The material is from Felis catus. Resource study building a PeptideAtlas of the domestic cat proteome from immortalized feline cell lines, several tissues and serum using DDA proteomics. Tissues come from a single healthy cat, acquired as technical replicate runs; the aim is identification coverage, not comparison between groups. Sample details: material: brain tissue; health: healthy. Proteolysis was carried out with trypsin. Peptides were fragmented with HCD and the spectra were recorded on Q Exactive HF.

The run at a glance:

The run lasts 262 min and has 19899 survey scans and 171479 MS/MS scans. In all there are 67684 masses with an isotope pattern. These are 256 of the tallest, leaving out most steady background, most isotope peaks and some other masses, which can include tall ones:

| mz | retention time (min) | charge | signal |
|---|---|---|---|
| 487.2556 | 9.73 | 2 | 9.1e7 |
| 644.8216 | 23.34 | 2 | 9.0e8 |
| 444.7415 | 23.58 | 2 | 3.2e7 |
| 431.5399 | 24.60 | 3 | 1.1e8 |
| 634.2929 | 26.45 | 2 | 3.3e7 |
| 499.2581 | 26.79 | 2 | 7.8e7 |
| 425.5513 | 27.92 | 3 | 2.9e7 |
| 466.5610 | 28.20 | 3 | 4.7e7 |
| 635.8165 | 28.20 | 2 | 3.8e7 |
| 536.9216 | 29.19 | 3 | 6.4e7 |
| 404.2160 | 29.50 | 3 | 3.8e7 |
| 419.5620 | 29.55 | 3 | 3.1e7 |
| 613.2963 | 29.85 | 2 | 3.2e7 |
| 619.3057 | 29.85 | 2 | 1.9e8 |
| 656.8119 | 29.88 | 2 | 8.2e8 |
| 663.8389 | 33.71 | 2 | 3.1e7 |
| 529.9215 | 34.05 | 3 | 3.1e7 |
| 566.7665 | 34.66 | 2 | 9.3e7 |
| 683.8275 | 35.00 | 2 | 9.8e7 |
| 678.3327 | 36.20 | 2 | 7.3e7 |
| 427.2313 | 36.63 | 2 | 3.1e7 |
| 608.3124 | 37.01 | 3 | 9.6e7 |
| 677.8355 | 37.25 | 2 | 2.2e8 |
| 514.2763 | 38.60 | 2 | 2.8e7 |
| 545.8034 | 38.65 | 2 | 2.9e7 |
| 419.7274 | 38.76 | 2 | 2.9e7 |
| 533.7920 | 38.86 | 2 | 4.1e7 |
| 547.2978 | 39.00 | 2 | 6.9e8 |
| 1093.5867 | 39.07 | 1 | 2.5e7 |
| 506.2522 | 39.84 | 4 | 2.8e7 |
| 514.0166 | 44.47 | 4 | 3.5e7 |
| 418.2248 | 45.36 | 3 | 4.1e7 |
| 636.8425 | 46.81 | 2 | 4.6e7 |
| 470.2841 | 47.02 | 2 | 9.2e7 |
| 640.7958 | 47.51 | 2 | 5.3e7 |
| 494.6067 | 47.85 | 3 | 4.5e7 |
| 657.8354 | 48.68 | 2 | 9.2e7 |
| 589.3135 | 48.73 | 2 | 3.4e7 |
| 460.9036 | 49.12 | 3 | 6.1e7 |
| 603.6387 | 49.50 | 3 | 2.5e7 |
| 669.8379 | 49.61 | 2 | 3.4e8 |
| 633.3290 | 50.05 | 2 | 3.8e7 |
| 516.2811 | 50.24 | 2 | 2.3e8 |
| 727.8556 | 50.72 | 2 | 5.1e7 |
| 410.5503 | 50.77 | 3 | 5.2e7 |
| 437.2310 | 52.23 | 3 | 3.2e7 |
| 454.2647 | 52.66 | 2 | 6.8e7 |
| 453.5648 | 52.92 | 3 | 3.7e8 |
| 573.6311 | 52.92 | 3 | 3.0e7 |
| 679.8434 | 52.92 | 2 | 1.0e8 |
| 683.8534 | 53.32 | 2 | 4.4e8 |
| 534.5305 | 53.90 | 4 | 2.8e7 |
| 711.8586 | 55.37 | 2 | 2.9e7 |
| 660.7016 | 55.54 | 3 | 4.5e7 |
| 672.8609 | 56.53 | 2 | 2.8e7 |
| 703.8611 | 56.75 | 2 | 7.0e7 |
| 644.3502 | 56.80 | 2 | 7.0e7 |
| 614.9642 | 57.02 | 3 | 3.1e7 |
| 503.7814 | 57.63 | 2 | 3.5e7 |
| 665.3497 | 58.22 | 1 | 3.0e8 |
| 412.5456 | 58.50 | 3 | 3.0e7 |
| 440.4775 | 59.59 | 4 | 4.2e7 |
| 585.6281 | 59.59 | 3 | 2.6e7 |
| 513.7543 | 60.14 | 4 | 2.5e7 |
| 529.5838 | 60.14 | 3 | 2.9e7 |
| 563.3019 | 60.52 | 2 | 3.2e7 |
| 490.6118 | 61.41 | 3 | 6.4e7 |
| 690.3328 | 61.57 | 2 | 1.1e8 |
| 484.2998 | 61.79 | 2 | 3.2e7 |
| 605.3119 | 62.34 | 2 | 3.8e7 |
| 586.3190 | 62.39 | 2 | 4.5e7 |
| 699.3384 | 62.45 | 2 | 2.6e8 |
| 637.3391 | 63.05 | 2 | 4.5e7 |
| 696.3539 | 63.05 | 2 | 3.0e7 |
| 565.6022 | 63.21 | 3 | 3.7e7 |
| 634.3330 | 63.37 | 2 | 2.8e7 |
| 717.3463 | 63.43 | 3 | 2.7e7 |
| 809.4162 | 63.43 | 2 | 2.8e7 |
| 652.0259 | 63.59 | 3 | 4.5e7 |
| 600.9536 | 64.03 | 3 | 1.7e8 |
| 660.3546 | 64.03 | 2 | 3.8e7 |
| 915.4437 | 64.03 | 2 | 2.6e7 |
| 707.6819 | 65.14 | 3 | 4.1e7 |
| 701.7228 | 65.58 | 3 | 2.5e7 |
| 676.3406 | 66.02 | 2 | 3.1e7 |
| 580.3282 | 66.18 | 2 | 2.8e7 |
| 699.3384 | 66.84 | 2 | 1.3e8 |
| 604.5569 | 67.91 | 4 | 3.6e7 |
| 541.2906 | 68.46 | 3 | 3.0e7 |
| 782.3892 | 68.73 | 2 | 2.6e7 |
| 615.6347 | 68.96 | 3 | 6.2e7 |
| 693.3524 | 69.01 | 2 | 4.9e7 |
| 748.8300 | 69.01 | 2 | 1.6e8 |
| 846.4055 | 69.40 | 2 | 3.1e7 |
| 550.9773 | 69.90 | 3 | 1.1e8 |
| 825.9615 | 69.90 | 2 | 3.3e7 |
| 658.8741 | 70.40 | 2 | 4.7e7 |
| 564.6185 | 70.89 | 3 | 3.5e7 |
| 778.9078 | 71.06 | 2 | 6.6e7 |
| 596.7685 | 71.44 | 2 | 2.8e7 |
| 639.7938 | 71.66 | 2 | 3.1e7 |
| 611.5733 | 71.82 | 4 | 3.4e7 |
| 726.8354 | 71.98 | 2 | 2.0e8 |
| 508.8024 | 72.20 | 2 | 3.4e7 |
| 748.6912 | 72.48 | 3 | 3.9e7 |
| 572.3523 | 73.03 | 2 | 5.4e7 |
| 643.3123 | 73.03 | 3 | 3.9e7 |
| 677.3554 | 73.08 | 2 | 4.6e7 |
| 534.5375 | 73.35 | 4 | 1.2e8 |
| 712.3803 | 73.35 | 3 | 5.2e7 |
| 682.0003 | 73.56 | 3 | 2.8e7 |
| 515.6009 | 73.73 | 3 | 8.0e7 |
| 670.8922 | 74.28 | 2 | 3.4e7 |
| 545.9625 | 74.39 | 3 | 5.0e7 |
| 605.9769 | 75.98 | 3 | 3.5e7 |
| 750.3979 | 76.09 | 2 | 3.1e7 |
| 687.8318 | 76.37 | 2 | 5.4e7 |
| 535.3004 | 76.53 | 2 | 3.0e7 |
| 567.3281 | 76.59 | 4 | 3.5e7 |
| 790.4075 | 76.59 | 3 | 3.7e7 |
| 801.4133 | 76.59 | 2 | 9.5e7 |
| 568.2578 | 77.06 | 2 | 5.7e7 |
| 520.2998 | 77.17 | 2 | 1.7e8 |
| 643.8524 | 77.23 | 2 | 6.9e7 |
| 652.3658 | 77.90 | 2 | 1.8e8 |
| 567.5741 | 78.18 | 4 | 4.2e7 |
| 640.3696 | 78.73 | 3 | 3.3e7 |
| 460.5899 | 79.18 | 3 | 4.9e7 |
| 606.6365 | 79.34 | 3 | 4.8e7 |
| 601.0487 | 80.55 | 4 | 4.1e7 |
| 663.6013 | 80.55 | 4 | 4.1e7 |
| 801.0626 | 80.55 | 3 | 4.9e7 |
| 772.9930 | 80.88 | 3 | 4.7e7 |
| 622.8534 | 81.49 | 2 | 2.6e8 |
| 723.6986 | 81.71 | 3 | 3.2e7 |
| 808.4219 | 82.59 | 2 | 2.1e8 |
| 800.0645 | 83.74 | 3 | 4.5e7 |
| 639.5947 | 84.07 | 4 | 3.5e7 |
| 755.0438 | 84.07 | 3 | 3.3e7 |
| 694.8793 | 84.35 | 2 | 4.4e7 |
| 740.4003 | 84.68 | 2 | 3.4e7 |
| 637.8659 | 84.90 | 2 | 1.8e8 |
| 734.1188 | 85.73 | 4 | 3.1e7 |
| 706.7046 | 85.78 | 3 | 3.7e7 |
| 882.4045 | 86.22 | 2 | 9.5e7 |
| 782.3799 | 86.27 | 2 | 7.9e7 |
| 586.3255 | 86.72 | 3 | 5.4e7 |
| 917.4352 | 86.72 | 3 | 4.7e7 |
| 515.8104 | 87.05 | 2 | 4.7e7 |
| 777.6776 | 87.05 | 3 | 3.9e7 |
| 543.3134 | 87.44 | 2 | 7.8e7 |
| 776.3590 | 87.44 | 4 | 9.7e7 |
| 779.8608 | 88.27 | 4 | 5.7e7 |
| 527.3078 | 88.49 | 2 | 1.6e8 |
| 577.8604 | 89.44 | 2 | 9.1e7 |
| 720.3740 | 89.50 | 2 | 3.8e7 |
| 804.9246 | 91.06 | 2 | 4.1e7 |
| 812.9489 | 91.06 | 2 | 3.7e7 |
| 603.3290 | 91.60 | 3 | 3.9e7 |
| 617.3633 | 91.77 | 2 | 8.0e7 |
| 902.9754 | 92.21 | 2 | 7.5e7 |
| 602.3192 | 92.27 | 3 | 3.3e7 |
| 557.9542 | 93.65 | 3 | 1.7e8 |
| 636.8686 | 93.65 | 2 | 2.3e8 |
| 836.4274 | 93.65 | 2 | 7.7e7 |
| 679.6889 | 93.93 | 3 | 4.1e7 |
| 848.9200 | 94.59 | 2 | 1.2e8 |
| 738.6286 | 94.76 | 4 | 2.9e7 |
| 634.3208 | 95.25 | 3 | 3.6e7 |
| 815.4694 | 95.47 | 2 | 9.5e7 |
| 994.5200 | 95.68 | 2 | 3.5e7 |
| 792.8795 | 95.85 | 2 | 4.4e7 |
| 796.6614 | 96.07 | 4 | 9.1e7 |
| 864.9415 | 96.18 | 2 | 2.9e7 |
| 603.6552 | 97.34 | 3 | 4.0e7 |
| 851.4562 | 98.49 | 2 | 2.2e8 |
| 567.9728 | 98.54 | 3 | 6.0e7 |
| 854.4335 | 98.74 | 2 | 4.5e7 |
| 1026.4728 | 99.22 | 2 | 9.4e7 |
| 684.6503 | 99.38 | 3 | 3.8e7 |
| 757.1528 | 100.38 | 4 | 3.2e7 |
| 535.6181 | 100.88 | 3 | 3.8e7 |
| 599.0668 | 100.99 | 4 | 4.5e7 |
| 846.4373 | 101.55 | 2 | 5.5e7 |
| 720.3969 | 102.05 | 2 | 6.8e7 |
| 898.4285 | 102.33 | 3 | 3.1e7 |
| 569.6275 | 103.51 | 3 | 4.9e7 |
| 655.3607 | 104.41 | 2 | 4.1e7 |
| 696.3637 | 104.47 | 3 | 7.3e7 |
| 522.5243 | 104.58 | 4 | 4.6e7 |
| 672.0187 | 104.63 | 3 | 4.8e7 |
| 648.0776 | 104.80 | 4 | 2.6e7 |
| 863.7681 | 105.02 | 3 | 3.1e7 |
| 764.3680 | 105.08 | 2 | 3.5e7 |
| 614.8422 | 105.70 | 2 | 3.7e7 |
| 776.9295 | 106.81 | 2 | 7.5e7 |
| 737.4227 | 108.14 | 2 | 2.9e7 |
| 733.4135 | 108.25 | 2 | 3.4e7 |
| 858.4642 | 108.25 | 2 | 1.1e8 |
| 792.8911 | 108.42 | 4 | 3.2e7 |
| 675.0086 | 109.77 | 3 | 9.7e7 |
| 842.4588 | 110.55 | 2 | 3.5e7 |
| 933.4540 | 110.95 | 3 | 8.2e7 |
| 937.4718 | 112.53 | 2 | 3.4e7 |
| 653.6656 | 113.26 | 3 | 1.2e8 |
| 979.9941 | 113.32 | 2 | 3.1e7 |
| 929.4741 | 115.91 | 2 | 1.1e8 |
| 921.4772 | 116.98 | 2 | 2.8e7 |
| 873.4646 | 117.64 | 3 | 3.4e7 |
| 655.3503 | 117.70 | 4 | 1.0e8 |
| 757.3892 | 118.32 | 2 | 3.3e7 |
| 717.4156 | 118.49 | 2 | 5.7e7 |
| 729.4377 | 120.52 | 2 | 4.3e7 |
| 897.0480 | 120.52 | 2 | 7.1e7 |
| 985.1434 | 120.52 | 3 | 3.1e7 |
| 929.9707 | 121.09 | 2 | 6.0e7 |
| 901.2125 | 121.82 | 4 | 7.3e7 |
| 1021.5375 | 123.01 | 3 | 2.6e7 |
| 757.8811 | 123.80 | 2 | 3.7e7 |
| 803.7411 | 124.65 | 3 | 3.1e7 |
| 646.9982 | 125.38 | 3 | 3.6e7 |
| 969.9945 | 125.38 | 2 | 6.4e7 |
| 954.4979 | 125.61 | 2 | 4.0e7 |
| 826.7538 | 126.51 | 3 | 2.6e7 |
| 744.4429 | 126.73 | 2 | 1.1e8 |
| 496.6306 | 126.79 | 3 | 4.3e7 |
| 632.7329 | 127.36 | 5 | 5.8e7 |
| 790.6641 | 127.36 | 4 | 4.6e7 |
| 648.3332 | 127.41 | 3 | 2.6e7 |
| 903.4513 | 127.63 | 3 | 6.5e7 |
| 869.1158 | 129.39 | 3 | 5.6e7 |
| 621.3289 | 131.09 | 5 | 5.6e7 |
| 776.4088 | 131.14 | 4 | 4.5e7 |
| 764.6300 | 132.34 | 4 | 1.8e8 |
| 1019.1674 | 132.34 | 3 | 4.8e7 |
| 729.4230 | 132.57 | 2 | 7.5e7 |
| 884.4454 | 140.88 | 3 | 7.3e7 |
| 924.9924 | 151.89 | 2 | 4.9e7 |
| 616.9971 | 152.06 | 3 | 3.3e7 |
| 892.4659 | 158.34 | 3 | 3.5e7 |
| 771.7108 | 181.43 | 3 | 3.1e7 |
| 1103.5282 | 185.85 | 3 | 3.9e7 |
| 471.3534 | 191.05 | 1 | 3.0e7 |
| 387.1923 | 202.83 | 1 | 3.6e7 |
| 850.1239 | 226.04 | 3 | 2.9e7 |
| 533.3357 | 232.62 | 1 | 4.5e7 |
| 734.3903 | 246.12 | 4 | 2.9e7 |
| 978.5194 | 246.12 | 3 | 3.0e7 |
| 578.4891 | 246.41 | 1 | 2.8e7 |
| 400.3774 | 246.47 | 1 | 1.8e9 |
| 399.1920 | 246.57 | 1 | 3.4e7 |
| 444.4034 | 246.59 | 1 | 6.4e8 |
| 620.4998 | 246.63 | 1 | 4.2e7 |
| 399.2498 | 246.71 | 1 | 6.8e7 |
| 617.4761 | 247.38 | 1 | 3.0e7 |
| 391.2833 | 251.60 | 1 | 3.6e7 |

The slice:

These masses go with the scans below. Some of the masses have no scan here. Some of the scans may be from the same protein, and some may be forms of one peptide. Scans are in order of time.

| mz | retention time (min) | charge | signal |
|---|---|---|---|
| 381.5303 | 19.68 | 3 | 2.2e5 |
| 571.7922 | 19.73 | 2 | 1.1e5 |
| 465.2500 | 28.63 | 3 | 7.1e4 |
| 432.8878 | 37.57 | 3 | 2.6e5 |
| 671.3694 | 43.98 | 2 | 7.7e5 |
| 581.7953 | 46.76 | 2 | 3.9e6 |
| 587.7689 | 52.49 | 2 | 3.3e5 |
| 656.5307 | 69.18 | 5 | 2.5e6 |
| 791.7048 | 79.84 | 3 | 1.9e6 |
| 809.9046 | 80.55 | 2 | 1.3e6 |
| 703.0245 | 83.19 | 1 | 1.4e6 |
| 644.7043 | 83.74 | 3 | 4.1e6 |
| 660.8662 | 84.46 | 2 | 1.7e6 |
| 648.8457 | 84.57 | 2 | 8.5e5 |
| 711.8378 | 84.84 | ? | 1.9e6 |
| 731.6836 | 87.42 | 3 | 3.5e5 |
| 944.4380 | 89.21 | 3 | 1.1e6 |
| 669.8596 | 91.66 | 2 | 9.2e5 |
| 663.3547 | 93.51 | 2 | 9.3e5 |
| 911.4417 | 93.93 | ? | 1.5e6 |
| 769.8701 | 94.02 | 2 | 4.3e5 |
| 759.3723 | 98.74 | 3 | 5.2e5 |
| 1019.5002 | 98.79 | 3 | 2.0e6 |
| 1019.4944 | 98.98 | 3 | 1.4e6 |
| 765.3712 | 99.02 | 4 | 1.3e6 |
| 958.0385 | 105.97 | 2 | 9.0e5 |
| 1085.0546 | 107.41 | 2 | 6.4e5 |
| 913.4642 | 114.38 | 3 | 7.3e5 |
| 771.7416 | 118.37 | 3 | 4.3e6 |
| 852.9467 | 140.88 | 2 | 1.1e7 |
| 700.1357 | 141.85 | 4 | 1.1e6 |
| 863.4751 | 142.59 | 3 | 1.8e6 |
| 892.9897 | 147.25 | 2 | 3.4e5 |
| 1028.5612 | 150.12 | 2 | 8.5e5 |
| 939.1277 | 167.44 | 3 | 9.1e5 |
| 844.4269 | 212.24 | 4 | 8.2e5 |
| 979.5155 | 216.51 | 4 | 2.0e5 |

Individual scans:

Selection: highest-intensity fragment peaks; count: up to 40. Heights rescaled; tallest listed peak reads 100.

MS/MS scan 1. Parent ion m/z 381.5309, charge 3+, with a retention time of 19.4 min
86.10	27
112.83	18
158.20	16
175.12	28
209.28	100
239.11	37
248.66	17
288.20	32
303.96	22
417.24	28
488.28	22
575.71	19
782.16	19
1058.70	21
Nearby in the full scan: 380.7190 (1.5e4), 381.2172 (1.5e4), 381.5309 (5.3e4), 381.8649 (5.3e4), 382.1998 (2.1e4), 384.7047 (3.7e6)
Fragment assignments: [(175.12, "y1+"), (288.20, "y2+"), (417.24, "y3+"), (488.28, "y4+"), (239.11, "b2+"), (86.10, "immonium L/I")]
Match: THLDTSAELR
How sure: 0.99

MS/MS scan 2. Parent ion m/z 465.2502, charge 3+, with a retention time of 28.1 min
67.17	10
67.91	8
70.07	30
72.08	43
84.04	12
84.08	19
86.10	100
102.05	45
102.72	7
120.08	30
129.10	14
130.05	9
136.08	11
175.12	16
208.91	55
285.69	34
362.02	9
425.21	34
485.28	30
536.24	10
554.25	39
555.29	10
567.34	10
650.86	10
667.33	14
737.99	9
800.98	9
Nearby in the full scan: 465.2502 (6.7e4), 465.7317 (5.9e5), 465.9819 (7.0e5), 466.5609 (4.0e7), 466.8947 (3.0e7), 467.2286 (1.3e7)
Fragment assignments: [(175.12, "y1+"), (425.21, "y3+"), (554.25, "y4+"), (667.33, "y5+"), (485.28, "b4+"), (536.24, "y4-H2O+"), (84.04, "immonium E-H2O"), (84.08, "immonium K-NH3"), (86.10, "immonium L/I"), (102.05, "immonium E"), (136.08, "immonium Y")]
Match: RKAEIELEYSR
How sure: 0.99

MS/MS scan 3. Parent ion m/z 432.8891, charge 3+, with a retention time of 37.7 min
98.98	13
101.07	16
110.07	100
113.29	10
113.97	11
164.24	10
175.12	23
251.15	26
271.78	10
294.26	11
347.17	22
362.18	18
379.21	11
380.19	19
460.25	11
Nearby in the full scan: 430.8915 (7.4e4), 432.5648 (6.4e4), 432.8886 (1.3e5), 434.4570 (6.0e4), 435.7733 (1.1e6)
Fragment assignments: [(175.12, "y1+"), (347.17, "y3+"), (460.25, "y4+"), (251.15, "b2+"), (380.19, "b3+"), (362.18, "b3-H2O+"), (101.07, "immonium Q"), (110.07, "immonium H")]
Match: HLEISQEIGDR
How sure: 0.99

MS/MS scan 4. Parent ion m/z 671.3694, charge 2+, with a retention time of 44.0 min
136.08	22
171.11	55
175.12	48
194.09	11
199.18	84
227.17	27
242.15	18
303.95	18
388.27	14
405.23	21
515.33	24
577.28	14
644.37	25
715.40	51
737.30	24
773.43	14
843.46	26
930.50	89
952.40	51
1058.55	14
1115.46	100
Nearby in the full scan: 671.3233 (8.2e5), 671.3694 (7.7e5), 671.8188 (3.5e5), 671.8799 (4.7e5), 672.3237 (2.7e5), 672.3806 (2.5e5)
Fragment assignments: [(175.12, "y1+"), (515.33, "y4+"), (644.37, "y5+"), (715.40, "y6+"), (843.46, "y7+"), (930.50, "y8+"), (1058.55, "y9+"), (171.11, "b2+"), (242.15, "internal-LQ")]
Match: VALQSQAEVLQR
How sure: 0.99

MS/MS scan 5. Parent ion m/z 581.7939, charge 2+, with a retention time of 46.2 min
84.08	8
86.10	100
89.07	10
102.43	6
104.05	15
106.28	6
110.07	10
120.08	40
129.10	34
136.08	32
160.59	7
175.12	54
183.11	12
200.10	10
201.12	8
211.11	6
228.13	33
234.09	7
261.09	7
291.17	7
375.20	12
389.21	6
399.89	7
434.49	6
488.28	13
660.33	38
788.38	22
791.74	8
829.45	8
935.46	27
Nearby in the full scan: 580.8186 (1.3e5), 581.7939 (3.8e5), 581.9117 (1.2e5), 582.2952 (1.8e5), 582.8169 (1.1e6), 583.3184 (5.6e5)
Fragment assignments: [(175.12, "y1+"), (389.21, "y3+"), (488.28, "y4+"), (660.33, "y6+"), (788.38, "y7+"), (935.46, "y8+"), (228.13, "b2+"), (375.20, "b3+"), (211.11, "b2-NH3+"), (86.10, "immonium L/I"), (120.08, "immonium F")]
Match: INFQGDVVDR
How sure: 0.99

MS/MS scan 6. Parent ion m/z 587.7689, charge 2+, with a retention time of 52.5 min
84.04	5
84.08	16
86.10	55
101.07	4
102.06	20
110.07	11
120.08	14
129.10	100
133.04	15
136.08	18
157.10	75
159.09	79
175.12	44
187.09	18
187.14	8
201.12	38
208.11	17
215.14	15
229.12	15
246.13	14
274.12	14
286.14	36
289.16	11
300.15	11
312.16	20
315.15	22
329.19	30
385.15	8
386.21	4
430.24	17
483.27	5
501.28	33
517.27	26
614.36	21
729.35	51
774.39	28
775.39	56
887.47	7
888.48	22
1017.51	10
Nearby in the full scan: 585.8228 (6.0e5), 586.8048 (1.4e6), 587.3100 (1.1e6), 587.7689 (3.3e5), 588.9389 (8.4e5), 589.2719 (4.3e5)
Fragment assignments: [(175.12, "y1+"), (289.16, "y2+"), (517.27, "y4+"), (729.35, "y6+"), (315.15, "b3+"), (101.07, "a2+"), (84.04, "immonium E-H2O"), (102.06, "immonium E"), (159.09, "immonium W")]
Match: GAWMPDVENR
How sure: 0.99
Probable co-eluting peptide: GVEIC[+57.0215]IATPGR/2 at m/z 586.81, with b2+ 157.10, b3+ 286.14, y3+ 329.19, y4+ 430.24, y5+ 501.28, y6+ 614.36, y7+ 774.39

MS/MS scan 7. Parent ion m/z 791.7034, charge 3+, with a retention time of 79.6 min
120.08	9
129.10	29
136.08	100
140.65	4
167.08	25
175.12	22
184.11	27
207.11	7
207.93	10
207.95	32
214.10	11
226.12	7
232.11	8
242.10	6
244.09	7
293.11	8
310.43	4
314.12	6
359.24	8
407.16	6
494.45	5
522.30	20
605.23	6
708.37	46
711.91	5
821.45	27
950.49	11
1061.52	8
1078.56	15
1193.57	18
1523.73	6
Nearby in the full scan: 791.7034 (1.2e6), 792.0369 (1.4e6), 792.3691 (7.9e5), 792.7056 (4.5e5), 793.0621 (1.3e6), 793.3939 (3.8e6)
Fragment assignments: [(175.12, "y1+"), (359.24, "y3+"), (522.30, "y4+"), (708.37, "y6+"), (821.45, "y7+"), (950.49, "y8+"), (1078.56, "y9+"), (1193.57, "y10+"), (1523.73, "y13+"), (1061.52, "y9-NH3+"), (242.10, "b2-H2O+"), (314.12, "b3-NH3+"), (605.23, "b5-H2O+"), (232.11, "a2+"), (244.09, "internal-EN"), (293.11, "internal-YE"), (407.16, "internal-YEN"), (136.08, "immonium Y")]
Match: QMAYENLSDKDQELGEYLAR
How sure: 0.90

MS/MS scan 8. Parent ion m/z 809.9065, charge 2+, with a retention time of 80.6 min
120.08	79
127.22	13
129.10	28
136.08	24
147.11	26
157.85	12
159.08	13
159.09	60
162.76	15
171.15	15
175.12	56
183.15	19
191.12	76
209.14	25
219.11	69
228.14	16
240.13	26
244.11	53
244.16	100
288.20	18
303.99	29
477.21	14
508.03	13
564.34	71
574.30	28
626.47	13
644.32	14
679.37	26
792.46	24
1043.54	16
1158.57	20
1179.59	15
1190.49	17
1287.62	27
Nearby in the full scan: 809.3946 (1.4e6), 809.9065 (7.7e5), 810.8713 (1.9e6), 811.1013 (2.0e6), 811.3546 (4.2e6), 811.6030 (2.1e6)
Fragment assignments: [(175.12, "y1+"), (288.20, "y2+"), (564.34, "y4+"), (679.37, "y5+"), (792.46, "y6+"), (1158.57, "y9+"), (1287.62, "y10+"), (644.32, "y10++"), (219.11, "b2+"), (191.12, "a2+"), (120.08, "immonium F"), (136.08, "immonium Y")]
Match: AFLEDNHLDYIIR
How sure: 0.99

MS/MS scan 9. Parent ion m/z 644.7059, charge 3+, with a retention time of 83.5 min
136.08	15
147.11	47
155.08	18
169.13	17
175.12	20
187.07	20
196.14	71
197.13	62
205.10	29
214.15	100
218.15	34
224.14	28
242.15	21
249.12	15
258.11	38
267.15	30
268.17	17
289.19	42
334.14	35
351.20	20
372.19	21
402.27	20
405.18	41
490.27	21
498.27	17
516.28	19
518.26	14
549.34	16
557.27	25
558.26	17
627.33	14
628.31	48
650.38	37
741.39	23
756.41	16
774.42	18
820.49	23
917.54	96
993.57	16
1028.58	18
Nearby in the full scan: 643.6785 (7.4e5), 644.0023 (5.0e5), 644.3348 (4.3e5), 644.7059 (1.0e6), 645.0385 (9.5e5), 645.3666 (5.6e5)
Fragment assignments: [(147.11, "y1+"), (218.15, "y2+"), (289.19, "y3+"), (402.27, "y4+"), (549.34, "y5+"), (650.38, "y6+"), (820.49, "y8+"), (917.54, "y9+"), (242.15, "b2+"), (1028.58, "y10-NH3+"), (224.14, "b2-H2O+"), (372.19, "b3-NH3+"), (557.27, "b5-H2O+"), (558.26, "b5-NH3+"), (628.31, "b6-H2O+"), (741.39, "b7-H2O+"), (214.15, "a2+"), (155.08, "internal-PG"), (187.07, "internal-GE"), (205.10, "internal-FG"), (249.12, "internal-TF"), (258.11, "internal-GEA"), (268.17, "internal-PGI"), (334.14, "internal-FGE"), (405.18, "internal-FGEA"), (516.28, "internal-PGITF")]
Match: QIFGEAIKQPGITFIAAK
How sure: 0.99

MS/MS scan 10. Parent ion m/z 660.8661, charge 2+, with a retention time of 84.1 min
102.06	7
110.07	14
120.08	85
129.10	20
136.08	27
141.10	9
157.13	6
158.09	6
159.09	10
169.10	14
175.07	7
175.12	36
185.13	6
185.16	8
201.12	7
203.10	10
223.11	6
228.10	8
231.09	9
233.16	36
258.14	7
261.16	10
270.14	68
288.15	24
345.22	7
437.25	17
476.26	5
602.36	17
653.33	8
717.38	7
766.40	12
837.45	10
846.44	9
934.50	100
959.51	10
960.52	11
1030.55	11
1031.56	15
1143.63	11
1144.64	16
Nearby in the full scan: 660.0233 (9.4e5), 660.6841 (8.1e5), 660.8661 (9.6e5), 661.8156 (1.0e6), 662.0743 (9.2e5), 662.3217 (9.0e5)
Fragment assignments: [(175.12, "y1+"), (437.25, "y3+"), (653.33, "y5+"), (766.40, "y6+"), (837.45, "y7+"), (934.50, "y8+"), (175.07, "b2+"), (288.15, "b3+"), (158.09, "y1-NH3+"), (270.14, "b3-H2O+"), (141.10, "internal-PA-CO"), (157.13, "internal-AL-CO"), (169.10, "internal-PA"), (185.13, "internal-AL"), (201.12, "internal-SL"), (136.08, "immonium Y")]
Match: SSLVPALTDYVR
How sure: 0.99
Probable co-eluting peptide: LFTESTGVLALEDKELGR/3 at m/z 660.02, with b2+ 261.16, y3+ 345.22, y5+ 602.36, y6+ 717.38, y7+ 846.44, y8+ 959.51, y9+ 1030.55, y10+ 1143.63

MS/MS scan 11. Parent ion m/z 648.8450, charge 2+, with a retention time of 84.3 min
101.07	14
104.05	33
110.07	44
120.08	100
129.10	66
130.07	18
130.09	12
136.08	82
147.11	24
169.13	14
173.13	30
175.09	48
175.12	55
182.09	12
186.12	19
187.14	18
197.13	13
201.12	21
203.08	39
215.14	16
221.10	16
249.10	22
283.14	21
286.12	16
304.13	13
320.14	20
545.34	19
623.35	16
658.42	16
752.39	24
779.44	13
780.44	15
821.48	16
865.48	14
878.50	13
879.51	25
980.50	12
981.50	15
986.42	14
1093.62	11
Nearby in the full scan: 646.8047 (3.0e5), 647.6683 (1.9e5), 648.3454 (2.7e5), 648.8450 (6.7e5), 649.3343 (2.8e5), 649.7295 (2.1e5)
Fragment assignments: [(175.12, "y1+"), (545.34, "y5+"), (658.42, "y6+"), (821.48, "y7+"), (182.09, "b2-H2O+"), (101.07, "a1+"), (120.08, "immonium F"), (136.08, "immonium Y")]
Match: QAFEYISVALR
How sure: 0.90

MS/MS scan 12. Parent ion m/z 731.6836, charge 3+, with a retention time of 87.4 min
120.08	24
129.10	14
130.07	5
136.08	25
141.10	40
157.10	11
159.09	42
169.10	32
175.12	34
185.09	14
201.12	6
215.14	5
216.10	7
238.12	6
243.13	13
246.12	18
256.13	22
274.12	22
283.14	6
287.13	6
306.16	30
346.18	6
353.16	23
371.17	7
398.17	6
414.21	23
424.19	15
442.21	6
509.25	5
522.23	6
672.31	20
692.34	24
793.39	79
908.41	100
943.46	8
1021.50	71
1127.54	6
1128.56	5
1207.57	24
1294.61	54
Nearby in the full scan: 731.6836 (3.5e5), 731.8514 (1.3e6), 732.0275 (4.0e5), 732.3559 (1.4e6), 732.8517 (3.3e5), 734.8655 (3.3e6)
Fragment assignments: [(175.12, "y1+"), (346.18, "y3+"), (509.25, "y4+"), (672.31, "y5+"), (943.46, "y8+"), (1127.54, "y10+"), (398.17, "b3+"), (692.34, "b6-H2O+"), (283.14, "a2+"), (120.08, "immonium F"), (136.08, "immonium Y")]
Match: FYSQAIELNPSSAIYYGNR
How sure: 0.90
Probable co-eluting peptide: APSWIDTGLSEMR/2 at m/z 731.86, with b2+ 169.10, b3+ 256.13, y2+ 306.16, y4+ 522.23, y7+ 793.39, y8+ 908.41, y9+ 1021.50, y10+ 1207.57, y11+ 1294.61

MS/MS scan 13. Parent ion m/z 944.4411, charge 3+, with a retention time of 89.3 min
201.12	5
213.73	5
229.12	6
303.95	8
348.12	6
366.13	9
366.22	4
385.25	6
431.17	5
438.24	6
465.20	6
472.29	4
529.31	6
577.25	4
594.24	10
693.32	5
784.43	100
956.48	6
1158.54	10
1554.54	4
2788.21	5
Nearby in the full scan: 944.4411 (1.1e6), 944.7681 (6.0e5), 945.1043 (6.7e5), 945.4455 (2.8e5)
Fragment assignments: [(385.25, "y3+"), (472.29, "y4+"), (529.31, "y5+"), (784.43, "y8+"), (956.48, "y10+"), (1158.54, "y12+"), (366.13, "b3+"), (465.20, "b4+"), (594.24, "b5+"), (348.12, "b3-H2O+"), (201.12, "internal-VT"), (229.12, "internal-VE")]
Match: YSDVEVPASVTGYSFASDGDPGTGSPLR
How sure: 0.90

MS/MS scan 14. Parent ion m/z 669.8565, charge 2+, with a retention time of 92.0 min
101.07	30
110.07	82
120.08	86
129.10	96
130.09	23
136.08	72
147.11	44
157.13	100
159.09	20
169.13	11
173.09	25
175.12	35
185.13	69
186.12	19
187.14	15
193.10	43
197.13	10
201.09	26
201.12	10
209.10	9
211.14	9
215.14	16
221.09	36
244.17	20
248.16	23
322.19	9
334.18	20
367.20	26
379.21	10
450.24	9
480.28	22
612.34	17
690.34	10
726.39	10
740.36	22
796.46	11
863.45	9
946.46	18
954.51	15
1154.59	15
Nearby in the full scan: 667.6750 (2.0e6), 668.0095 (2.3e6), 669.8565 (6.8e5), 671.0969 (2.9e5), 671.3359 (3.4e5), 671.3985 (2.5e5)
Fragment assignments: [(147.11, "y1+"), (367.20, "y3+"), (480.28, "y4+"), (740.36, "y6+"), (1154.59, "y10+"), (185.13, "b2+"), (129.10, "y1-H2O+"), (130.09, "y1-NH3+"), (157.13, "a2+"), (334.18, "internal-LGY"), (136.08, "immonium Y")]
Match: ALAETLMELGYK
How sure: 0.99

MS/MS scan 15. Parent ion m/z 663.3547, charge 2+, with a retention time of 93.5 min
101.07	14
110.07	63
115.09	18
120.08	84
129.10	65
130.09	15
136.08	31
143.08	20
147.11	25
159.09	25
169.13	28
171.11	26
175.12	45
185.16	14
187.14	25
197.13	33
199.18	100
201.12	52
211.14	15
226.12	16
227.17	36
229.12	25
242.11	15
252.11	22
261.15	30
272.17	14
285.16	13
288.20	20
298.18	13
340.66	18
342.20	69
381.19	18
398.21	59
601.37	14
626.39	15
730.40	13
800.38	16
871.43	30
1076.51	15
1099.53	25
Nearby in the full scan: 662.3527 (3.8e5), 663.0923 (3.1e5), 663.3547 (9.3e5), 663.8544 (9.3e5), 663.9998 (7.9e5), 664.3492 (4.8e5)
Fragment assignments: [(147.11, "y1+"), (261.15, "y2+"), (398.21, "y3+"), (800.38, "y6+"), (871.43, "y7+"), (1099.53, "y9+"), (227.17, "b2+"), (342.20, "b3+"), (129.10, "y1-H2O+"), (130.09, "y1-NH3+"), (381.19, "y3-NH3+"), (199.18, "a2+"), (201.12, "internal-LD-CO"), (229.12, "internal-LD"), (252.11, "internal-HN"), (110.07, "immonium H"), (159.09, "immonium W")]
Match: LLDIACWLHNK
How sure: 0.99

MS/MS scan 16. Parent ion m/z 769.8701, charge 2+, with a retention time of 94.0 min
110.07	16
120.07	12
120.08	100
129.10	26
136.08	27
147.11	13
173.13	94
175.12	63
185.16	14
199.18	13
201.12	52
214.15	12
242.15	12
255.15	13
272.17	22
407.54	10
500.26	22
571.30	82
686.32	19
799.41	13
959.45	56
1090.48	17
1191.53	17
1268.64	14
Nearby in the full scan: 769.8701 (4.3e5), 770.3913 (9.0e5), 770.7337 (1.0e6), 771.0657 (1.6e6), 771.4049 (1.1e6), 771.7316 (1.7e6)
Fragment assignments: [(175.12, "y1+"), (272.17, "y2+"), (500.26, "y4+"), (571.30, "y5+"), (686.32, "y6+"), (799.41, "y7+"), (959.45, "y8+"), (1090.48, "y9+"), (1191.53, "y10+"), (201.12, "b2+"), (255.15, "y2-NH3+"), (173.13, "a2+"), (120.08, "immonium F")]
Match: SIFTMC[+57.0215]LDAPMPR
How sure: 0.99

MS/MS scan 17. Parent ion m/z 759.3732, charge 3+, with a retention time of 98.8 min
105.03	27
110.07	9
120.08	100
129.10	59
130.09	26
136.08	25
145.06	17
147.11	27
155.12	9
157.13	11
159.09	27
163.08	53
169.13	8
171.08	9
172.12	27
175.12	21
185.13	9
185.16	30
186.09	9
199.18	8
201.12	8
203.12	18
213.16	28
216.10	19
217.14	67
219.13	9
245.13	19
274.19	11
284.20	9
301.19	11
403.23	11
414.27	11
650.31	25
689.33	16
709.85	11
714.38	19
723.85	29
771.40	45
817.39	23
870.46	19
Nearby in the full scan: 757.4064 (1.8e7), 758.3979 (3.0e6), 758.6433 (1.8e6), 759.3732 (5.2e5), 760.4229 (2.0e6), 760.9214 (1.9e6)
Fragment assignments: [(175.12, "y1+"), (274.19, "y2+"), (403.23, "y3+"), (714.38, "y6+"), (771.40, "y7+"), (870.46, "y8+")]
Match: GGC[+57.0215]EAILDTGTSLMVGPVDEVR
How sure: 0.90

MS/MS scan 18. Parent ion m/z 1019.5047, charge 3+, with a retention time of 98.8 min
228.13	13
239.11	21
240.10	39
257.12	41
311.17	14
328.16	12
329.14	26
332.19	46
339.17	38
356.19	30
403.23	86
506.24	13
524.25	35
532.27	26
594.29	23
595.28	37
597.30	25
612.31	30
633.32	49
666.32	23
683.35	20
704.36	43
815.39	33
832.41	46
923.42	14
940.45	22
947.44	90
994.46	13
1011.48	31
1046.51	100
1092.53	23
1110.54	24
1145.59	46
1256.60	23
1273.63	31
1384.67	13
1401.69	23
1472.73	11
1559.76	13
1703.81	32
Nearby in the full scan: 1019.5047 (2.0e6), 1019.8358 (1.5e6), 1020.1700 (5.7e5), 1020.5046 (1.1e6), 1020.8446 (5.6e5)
Fragment assignments: [(332.19, "y3+"), (403.23, "y4+"), (532.27, "y5+"), (633.32, "y6+"), (704.36, "y7+"), (832.41, "y8+"), (947.44, "y9+"), (1046.51, "y10+"), (1145.59, "y11+"), (1273.63, "y12+"), (1401.69, "y13+"), (1472.73, "y14+"), (1559.76, "y15+"), (1703.81, "y17+"), (257.12, "b2+"), (356.19, "b3+"), (612.31, "b6+"), (683.35, "b7+"), (940.45, "b9+"), (1011.48, "b10+"), (1110.54, "b11+"), (815.39, "y8-NH3+"), (1384.67, "y13-NH3+"), (239.11, "b2-H2O+"), (240.10, "b2-NH3+"), (339.17, "b3-NH3+"), (524.25, "b5-NH3+"), (594.29, "b6-H2O+"), (595.28, "b6-NH3+"), (666.32, "b7-NH3+"), (923.42, "b9-NH3+"), (994.46, "b10-NH3+"), (1092.53, "b11-H2O+"), (228.13, "internal-QV"), (328.16, "internal-AQQ"), (329.14, "internal-AQE")]
Match: QQVQGAAQEAVTAAGSSAQQVVDQATEAGQK
How sure: 0.99

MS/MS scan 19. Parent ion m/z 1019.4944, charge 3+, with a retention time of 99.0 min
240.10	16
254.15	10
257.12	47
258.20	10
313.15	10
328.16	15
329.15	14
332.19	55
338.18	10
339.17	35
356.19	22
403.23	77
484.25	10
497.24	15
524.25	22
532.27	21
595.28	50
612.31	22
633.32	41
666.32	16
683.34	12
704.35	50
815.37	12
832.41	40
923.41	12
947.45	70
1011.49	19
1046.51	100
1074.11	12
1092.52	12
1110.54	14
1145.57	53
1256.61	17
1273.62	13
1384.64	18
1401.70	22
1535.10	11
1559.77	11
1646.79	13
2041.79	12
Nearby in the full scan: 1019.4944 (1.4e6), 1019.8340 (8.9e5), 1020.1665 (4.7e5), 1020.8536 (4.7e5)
Same precursor as scan 18 and at about the same time. The peaks in common include that scan's y7+, y8+, y9+, y10+, y11+, y12+, y13+ and y15+.
Fragment assignments: [(332.19, "y3+"), (403.23, "y4+"), (532.27, "y5+"), (633.32, "y6+"), (704.35, "y7+"), (832.41, "y8+"), (947.45, "y9+"), (1046.51, "y10+"), (1145.57, "y11+"), (1273.62, "y12+"), (1401.70, "y13+"), (1559.77, "y15+"), (1646.79, "y16+"), (257.12, "b2+"), (356.19, "b3+"), (484.25, "b4+"), (612.31, "b6+"), (683.34, "b7+"), (1011.49, "b10+"), (1110.54, "b11+"), (1256.61, "y12-NH3+"), (240.10, "b2-NH3+"), (338.18, "b3-H2O+"), (339.17, "b3-NH3+"), (524.25, "b5-NH3+"), (595.28, "b6-NH3+"), (666.32, "b7-NH3+"), (923.41, "b9-NH3+"), (328.16, "internal-AQQ"), (329.15, "internal-AQE")]
Match: QQVQGAAQEAVTAAGSSAQQVVDQATEAGQK
How sure: 0.99

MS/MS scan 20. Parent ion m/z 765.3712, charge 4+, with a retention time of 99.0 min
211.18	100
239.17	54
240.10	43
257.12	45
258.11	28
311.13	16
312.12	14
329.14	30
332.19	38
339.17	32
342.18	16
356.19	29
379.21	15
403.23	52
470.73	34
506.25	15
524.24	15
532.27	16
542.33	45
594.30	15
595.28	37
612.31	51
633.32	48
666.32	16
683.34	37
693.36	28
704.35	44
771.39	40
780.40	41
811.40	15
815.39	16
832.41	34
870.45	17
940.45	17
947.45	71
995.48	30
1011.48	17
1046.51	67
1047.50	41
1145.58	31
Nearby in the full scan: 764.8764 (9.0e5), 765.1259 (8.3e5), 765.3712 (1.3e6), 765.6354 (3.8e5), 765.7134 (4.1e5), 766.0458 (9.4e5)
Fragment assignments: [(332.19, "y3+"), (403.23, "y4+"), (532.27, "y5+"), (633.32, "y6+"), (704.35, "y7+"), (832.41, "y8+"), (947.45, "y9+"), (1046.51, "y10+"), (1145.58, "y11+"), (257.12, "b2+"), (356.19, "b3+"), (612.31, "b6+"), (683.34, "b7+"), (811.40, "b8+"), (940.45, "b9+"), (1011.48, "b10+"), (815.39, "y8-NH3+"), (240.10, "b2-NH3+"), (339.17, "b3-NH3+"), (524.24, "b5-NH3+"), (594.30, "b6-H2O+"), (595.28, "b6-NH3+"), (666.32, "b7-NH3+"), (258.11, "internal-QE"), (311.13, "internal-AQE-H2O"), (329.14, "internal-AQE")]
Match: QQVQGAAQEAVTAAGSSAQQVVDQATEAGQK as its M+2 isotope
How sure: 0.65
Also possible: QQVQGAAQEAVTAAGSSAQ[+0.9840]QVVDQATEAGQK as its M+1 isotope (0.20); QQVQGAAQEAVTAAGSSAQQ[+0.9840]VVDQATEAGQK as its M+1 isotope (0.15)

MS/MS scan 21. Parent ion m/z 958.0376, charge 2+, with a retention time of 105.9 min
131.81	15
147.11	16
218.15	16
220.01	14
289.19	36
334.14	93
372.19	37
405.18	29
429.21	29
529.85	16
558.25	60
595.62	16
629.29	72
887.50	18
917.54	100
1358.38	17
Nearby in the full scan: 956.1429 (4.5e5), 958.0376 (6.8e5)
Against scan 9, this peptide measures about 17.04 Da lighter. Recurring here: scan 9's y1+, y2+, y3+ and y9+.
Fragment assignments: [(147.11, "y1+"), (218.15, "y2+"), (289.19, "y3+"), (917.54, "y9+"), (372.19, "b3+"), (429.21, "b4+"), (558.25, "b5+"), (629.29, "b6+"), (334.14, "internal-FGE"), (405.18, "internal-FGEA")]
Match: [-17.0265]-QIFGEAIKQPGITFIAAK
How sure: 0.90

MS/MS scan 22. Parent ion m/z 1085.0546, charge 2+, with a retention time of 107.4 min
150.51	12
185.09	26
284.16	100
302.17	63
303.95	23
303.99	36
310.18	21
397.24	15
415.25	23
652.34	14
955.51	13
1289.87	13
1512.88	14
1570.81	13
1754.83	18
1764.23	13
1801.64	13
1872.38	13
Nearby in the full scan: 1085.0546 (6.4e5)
Fragment assignments: [(310.18, "y2+"), (652.34, "y5+"), (1754.83, "y15+"), (302.17, "b3+"), (415.25, "b4+"), (185.09, "b2-H2O+"), (284.16, "b3-H2O+"), (397.24, "b4-H2O+")]
Match: TTVLLADINDFNTVNEVYK
How sure: 0.60
Also possible: something unlisted (0.40)

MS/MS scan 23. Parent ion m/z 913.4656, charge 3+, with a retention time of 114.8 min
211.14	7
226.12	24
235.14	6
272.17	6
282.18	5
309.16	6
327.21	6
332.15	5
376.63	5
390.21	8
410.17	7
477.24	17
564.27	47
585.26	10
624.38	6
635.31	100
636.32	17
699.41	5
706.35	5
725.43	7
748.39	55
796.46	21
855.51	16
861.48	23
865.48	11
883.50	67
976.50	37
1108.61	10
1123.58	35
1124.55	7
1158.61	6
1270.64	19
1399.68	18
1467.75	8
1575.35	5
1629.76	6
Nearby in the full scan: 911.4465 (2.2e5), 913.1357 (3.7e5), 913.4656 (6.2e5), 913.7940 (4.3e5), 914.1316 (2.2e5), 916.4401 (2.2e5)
Fragment assignments: [(390.21, "y3+"), (477.24, "y4+"), (564.27, "y5+"), (635.31, "y6+"), (748.39, "y7+"), (861.48, "y8+"), (976.50, "y9+"), (1123.58, "y10+"), (1270.64, "y11+"), (1399.68, "y12+"), (1629.76, "y14+"), (327.21, "b3+"), (624.38, "b6+"), (725.43, "b7+"), (796.46, "b8+"), (883.50, "b9+"), (1108.61, "b11+"), (1467.75, "b14+"), (309.16, "y6-H2O++"), (865.48, "b9-H2O+"), (226.12, "internal-PQ"), (410.17, "internal-FFD")]
Match: VARPSLTASPQTEEFFDLIASSQSR as its M+1 isotope
How sure: 0.99

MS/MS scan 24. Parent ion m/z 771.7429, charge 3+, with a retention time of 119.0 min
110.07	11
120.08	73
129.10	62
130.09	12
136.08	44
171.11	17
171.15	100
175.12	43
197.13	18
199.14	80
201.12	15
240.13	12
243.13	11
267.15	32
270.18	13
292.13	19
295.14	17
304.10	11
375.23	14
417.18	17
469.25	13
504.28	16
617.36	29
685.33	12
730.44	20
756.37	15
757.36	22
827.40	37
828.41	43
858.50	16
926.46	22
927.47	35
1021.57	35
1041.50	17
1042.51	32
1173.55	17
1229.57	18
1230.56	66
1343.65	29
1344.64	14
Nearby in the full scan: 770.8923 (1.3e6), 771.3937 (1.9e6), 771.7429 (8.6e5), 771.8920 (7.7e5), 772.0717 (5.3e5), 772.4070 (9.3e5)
Fragment assignments: [(175.12, "y1+"), (375.23, "y3+"), (504.28, "y4+"), (617.36, "y5+"), (730.44, "y6+"), (858.50, "y7+"), (1021.57, "y8+"), (295.14, "b2+"), (267.15, "a2+"), (120.08, "immonium F"), (136.08, "immonium Y")]
Match: FFEKPLDSQSIYQLIEISR
How sure: 0.90
Probable co-eluting peptide: VVIGMDVAASEFFR/2 at m/z 770.89, with b2+ 199.14, y3+ 469.25, y5+ 685.33, y6+ 756.37, y7+ 827.40, y9+ 1041.50

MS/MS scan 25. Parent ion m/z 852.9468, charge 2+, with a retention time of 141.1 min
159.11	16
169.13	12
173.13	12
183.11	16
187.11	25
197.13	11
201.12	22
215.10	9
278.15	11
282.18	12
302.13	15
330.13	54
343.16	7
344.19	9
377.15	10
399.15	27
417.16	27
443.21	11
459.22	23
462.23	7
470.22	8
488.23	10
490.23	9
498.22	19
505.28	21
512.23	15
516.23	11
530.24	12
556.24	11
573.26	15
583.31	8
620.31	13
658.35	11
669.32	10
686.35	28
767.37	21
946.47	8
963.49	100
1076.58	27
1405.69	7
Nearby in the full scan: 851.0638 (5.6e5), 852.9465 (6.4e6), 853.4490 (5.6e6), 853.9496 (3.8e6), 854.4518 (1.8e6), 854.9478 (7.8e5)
Fragment assignments: [(278.15, "y2+"), (505.28, "y4+"), (620.31, "y5+"), (767.37, "y6+"), (963.49, "y8+"), (1076.58, "y9+"), (1405.69, "y12+"), (201.12, "b2+"), (530.24, "b5+"), (946.47, "y8-NH3+"), (183.11, "b2-H2O+"), (282.18, "b3-H2O+"), (512.23, "b5-H2O+"), (173.13, "a2+"), (159.11, "internal-SV-CO"), (169.13, "internal-PV-CO"), (187.11, "internal-SV"), (197.13, "internal-PV"), (215.10, "internal-VD"), (302.13, "internal-SVD"), (330.13, "internal-VDD"), (343.16, "internal-DNL"), (344.19, "internal-PVF"), (377.15, "internal-FDN"), (417.16, "internal-SVDD"), (443.21, "internal-DDVL"), (459.22, "internal-PVFD"), (490.23, "internal-FDNL"), (573.26, "internal-PVFDN"), (686.35, "internal-PVFDNL")]
Match: ISVDDVLPVFDNLMK
How sure: 0.99

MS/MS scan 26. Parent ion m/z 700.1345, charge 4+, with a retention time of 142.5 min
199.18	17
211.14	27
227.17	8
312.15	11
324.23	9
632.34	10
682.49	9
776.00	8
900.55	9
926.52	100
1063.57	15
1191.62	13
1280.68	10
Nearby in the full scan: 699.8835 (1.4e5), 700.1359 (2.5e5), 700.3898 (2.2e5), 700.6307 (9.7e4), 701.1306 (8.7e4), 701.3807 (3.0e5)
Fragment assignments: [(926.52, "y8+"), (1063.57, "y9+"), (1191.62, "y10+"), (312.15, "b3+"), (211.14, "internal-PI"), (324.23, "internal-PII")]
Match: DVPIIIDADGLWLIAQHPALIHGYR as its M+1 isotope
How sure: 0.50
Also possible: DVPIIIDADGLWLIAQ[+0.9840]HPALIHGYR (0.05); something unlisted (0.45)

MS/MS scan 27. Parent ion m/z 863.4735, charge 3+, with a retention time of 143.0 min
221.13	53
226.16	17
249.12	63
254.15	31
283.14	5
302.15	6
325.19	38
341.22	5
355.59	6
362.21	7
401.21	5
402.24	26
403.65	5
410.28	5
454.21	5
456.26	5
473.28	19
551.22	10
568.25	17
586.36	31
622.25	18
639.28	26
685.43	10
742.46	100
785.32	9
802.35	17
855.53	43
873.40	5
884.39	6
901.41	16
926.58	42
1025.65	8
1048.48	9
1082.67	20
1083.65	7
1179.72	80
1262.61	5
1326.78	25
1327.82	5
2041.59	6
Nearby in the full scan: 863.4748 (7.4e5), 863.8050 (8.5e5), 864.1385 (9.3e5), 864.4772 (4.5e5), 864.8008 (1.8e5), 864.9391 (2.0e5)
Fragment assignments: [(402.24, "y4+"), (473.28, "y5+"), (586.36, "y6+"), (685.43, "y7+"), (742.46, "y8+"), (855.53, "y9+"), (926.58, "y10+"), (1025.65, "y11+"), (1082.67, "y12+"), (1179.72, "y13+"), (1326.78, "y14+"), (249.12, "b2+"), (362.21, "b3+"), (1262.61, "b12+"), (456.26, "y5-NH3+"), (221.13, "a2+"), (254.15, "internal-PGV"), (283.14, "internal-PGQ"), (302.15, "internal-FPG"), (325.19, "internal-PGVA"), (341.22, "internal-GVAL"), (401.21, "internal-VFPG"), (454.21, "internal-PGQGN"), (568.25, "internal-PGQGNN")]
Match: TFIPGQGNNAYVFPGVALGVIAGGIR
How sure: 0.99

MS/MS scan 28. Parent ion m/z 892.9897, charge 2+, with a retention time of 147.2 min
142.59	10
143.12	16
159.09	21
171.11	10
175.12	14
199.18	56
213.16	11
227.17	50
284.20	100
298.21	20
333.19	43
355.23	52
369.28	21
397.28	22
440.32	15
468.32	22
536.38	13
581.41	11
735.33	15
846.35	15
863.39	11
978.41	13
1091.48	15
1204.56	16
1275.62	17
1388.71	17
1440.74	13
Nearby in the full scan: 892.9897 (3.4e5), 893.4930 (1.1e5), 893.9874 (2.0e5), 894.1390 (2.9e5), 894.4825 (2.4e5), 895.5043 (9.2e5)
Fragment assignments: [(333.19, "y2+"), (735.33, "y6+"), (863.39, "y7+"), (978.41, "y8+"), (1091.48, "y9+"), (1204.56, "y10+"), (1275.62, "y11+"), (1388.71, "y12+"), (227.17, "b2+"), (284.20, "b3+"), (397.28, "b4+"), (581.41, "b6+"), (846.35, "y7-NH3+"), (199.18, "a2+"), (369.28, "a4+"), (143.12, "internal-LG-CO"), (171.11, "internal-LG"), (298.21, "internal-ILA"), (355.23, "internal-GILA"), (159.09, "immonium W")]
Match: ILGILALIDQGETDWK
How sure: 0.99

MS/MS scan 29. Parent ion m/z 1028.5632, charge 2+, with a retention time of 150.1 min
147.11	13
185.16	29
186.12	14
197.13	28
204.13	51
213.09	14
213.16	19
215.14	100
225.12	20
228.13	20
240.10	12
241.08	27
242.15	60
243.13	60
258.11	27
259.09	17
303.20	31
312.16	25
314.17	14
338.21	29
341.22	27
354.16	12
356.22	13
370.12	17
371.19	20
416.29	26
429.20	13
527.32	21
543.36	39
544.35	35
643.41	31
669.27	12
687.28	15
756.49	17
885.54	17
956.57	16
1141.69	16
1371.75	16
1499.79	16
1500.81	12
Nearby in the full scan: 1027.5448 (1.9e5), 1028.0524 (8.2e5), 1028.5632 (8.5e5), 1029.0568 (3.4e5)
Fragment assignments: [(543.36, "y5+"), (1141.69, "y11+"), (1371.75, "y13+"), (1499.79, "y14+"), (213.16, "b2+"), (185.16, "a2+")]
Match: LVETLQDDSGLLLDALLAR as its M+1 isotope
How sure: 0.70
Also possible: something unlisted (0.30)

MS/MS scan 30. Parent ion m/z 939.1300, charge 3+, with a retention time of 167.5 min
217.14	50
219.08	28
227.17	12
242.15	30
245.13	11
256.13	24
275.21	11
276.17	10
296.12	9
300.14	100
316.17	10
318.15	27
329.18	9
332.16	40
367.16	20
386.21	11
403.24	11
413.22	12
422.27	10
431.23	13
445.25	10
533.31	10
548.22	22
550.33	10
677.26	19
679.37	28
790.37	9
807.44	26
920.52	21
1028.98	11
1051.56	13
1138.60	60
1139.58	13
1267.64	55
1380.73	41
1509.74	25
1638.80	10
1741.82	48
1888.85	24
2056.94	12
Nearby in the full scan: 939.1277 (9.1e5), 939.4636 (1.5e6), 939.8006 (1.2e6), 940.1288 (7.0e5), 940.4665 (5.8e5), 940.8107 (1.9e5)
Fragment assignments: [(275.21, "y2+"), (422.27, "y3+"), (550.33, "y4+"), (679.37, "y5+"), (807.44, "y6+"), (920.52, "y7+"), (1051.56, "y8+"), (1138.60, "y9+"), (1267.64, "y10+"), (1380.73, "y11+"), (1509.74, "y12+"), (1638.80, "y13+"), (1741.82, "y14+"), (1888.85, "y15+"), (2056.94, "y17+"), (1028.98, "y17++"), (318.15, "b3+"), (431.23, "b4+"), (533.31, "y4-NH3+"), (300.14, "b3-H2O+"), (413.22, "b4-H2O+"), (403.24, "a4+"), (217.14, "internal-MI-CO"), (219.08, "internal-SM"), (227.17, "internal-IL"), (242.15, "internal-LQ"), (245.13, "internal-MI"), (256.13, "internal-SPA"), (276.17, "internal-FK"), (316.17, "internal-PAF"), (329.18, "internal-LQS"), (332.16, "internal-SMI"), (445.25, "internal-SMIL"), (548.22, "internal-PAFCE")]
Match: VSMILQSPAFCEELESMIQEQFKK
How sure: 0.99

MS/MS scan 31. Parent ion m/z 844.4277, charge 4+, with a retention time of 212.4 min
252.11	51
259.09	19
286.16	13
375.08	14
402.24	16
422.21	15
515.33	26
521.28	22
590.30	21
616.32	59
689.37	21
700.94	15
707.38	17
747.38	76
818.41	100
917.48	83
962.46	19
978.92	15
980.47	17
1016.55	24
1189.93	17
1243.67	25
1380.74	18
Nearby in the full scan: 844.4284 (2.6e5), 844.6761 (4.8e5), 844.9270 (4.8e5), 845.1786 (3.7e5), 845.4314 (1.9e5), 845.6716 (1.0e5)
Fragment assignments: [(402.24, "y3+"), (515.33, "y4+"), (747.38, "y6+"), (818.41, "y7+"), (917.48, "y8+"), (1016.55, "y9+"), (1243.67, "y11+"), (1380.74, "y12+"), (252.11, "b2+"), (422.21, "b4+"), (521.28, "b5+"), (707.38, "b7+"), (980.47, "b10+"), (590.30, "b6-H2O+"), (689.37, "b7-H2O+"), (962.46, "b10-H2O+"), (259.09, "internal-EE")]
Match: NHGLVSVGESVEEAFYYIHNLVVACEIQVR
How sure: 0.90

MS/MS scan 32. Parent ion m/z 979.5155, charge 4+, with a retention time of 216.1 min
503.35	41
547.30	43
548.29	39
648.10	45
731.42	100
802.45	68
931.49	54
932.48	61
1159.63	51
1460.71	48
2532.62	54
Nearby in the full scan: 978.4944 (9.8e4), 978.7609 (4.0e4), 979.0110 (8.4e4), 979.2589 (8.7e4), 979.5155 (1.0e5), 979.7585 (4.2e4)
Fragment assignments: [(547.30, "y4+"), (731.42, "y6+"), (802.45, "y7+"), (931.49, "y8+")]
Match: LLPPAQDGFEVLGAAELEAVREAFETGGLEAALSWVR as its M+3 isotope
How sure: 0.55
Also possible: something unlisted (0.45)

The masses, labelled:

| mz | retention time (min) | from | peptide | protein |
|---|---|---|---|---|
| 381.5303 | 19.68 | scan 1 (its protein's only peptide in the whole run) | THLDTSAELR | PPFIA2 (rests on one peptide) |
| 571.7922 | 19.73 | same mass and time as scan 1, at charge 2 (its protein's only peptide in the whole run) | THLDTSAELR | PPFIA2 (rests on one peptide) |
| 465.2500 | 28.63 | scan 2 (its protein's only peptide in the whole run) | RKAEIELEYSR | SRGAP3 (rests on one peptide) |
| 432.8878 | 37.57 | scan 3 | HLEISQEIGDR | GPSM1 |
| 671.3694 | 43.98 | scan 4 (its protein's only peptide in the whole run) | VALQSQAEVLQR | IRGQ (rests on one peptide) |
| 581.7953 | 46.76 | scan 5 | INFQGDVVDR | ADD1 |
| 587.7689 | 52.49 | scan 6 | GAWMPDVENR | SCG2 |
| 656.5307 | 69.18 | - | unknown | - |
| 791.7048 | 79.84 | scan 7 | QMAYENLSDKDQELGEYLAR | SCG2 |
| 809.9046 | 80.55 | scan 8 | AFLEDNHLDYIIR | PPP5C |
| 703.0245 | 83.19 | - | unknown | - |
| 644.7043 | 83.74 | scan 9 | QIFGEAIKQPGITFIAAK | Cathepsin D (A0ABI7W2Q0) |
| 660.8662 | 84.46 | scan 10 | SSLVPALTDYVR | CUTA |
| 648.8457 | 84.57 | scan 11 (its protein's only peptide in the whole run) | QAFEYISVALR | SPAST (rests on one peptide) |
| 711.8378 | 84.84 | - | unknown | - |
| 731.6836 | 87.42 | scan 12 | FYSQAIELNPSSAIYYGNR | PPP5C |
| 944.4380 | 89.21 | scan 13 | YSDVEVPASVTGYSFASDGDPGTGSPLR | ADD1 |
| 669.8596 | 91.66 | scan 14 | ALAETLMELGYK | SHMT1 |
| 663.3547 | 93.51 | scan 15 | LLDIACWLHNK | Cathepsin D (A0ABI7W2Q0) |
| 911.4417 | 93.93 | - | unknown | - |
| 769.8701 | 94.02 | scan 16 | SIFTMC[+57.0215]LDAPMPR | CRAT |
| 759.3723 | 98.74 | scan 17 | GGC[+57.0215]EAILDTGTSLMVGPVDEVR | Cathepsin D (A0ABI7W2Q0) |
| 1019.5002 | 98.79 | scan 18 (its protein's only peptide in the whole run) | QQVQGAAQEAVTAAGSSAQQVVDQATEAGQK | ADIRF (rests on one peptide) |
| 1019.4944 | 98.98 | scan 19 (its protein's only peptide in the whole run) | QQVQGAAQEAVTAAGSSAQQVVDQATEAGQK | ADIRF (rests on one peptide) |
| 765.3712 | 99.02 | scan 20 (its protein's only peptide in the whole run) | QQVQGAAQEAVTAAGSSAQQVVDQATEAGQK as its M+2 isotope (uncertain) | ADIRF (rests on one peptide) |
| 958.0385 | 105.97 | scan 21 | [-17.0265]-QIFGEAIKQPGITFIAAK | Cathepsin D (A0ABI7W2Q0) |
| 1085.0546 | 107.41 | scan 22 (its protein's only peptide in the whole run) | TTVLLADINDFNTVNEVYK (uncertain) | 2-iminobutanoate/2-iminopropanoate deaminase (A0ABI7YKF6), if the peptide is right (rests on one peptide) |
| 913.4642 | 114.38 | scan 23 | VARPSLTASPQTEEFFDLIASSQSR as its M+1 isotope | GPSM1 |
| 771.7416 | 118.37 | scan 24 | FFEKPLDSQSIYQLIEISR | SCG2 |
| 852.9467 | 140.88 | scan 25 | ISVDDVLPVFDNLMK | Cathepsin D (A0ABI7W2Q0) |
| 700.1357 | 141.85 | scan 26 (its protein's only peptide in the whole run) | DVPIIIDADGLWLIAQHPALIHGYR as its M+1 isotope (uncertain) | CARKD, if the peptide is right (rests on one peptide) |
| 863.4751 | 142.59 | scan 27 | TFIPGQGNNAYVFPGVALGVIAGGIR | ME3 |
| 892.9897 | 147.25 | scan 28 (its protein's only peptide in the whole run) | ILGILALIDQGETDWK | PPA2 (rests on one peptide) |
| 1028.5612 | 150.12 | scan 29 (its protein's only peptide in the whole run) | LVETLQDDSGLLLDALLAR as its M+1 isotope (uncertain) | NOL3, if the peptide is right (rests on one peptide) |
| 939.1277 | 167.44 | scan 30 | VSMILQSPAFCEELESMIQEQFKK | ADD1 |
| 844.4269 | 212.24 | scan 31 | NHGLVSVGESVEEAFYYIHNLVVACEIQVR | ADD1 |
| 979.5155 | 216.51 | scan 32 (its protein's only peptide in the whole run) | LLPPAQDGFEVLGAAELEAVREAFETGGLEAALSWVR as its M+3 isotope (uncertain) | IRGQ, if the peptide is right (rests on one peptide) |

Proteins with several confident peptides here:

- Scans 3 and 23: 2 peptides of G protein signaling modulator 1 (GPSM1, A0ABI8A2R1). These scans cover residues 442-452 and 624-648 of its 762 residues.
- Scans 5, 13, 30 and 31: 4 peptides of Class II aldolase/adducin N-terminal domain-containing protein (ADD1, A0ABI7ZW12). These scans cover residues 58-81, 200-209, 301-330 and 407-434 of its 739 residues.
- Scans 6, 7 and 24: 3 peptides of Secretogranin-2 (SCG2, A0ABI7XXW6). These scans cover residues 401-419 and 544-573 of its 680 residues.
- Scans 8 and 12: 2 peptides of Serine/threonine-protein phosphatase (PPP5C, A0ABI8A694). These scans cover residues 124-142 and 487-499 of its 589 residues.
- Scans 9, 15, 17, 21 and 25: 4 peptides of Cathepsin D (A0ABI7W2Q0). These scans cover residues 112-122, 173-190, 202-216 and 284-305 of its 593 residues.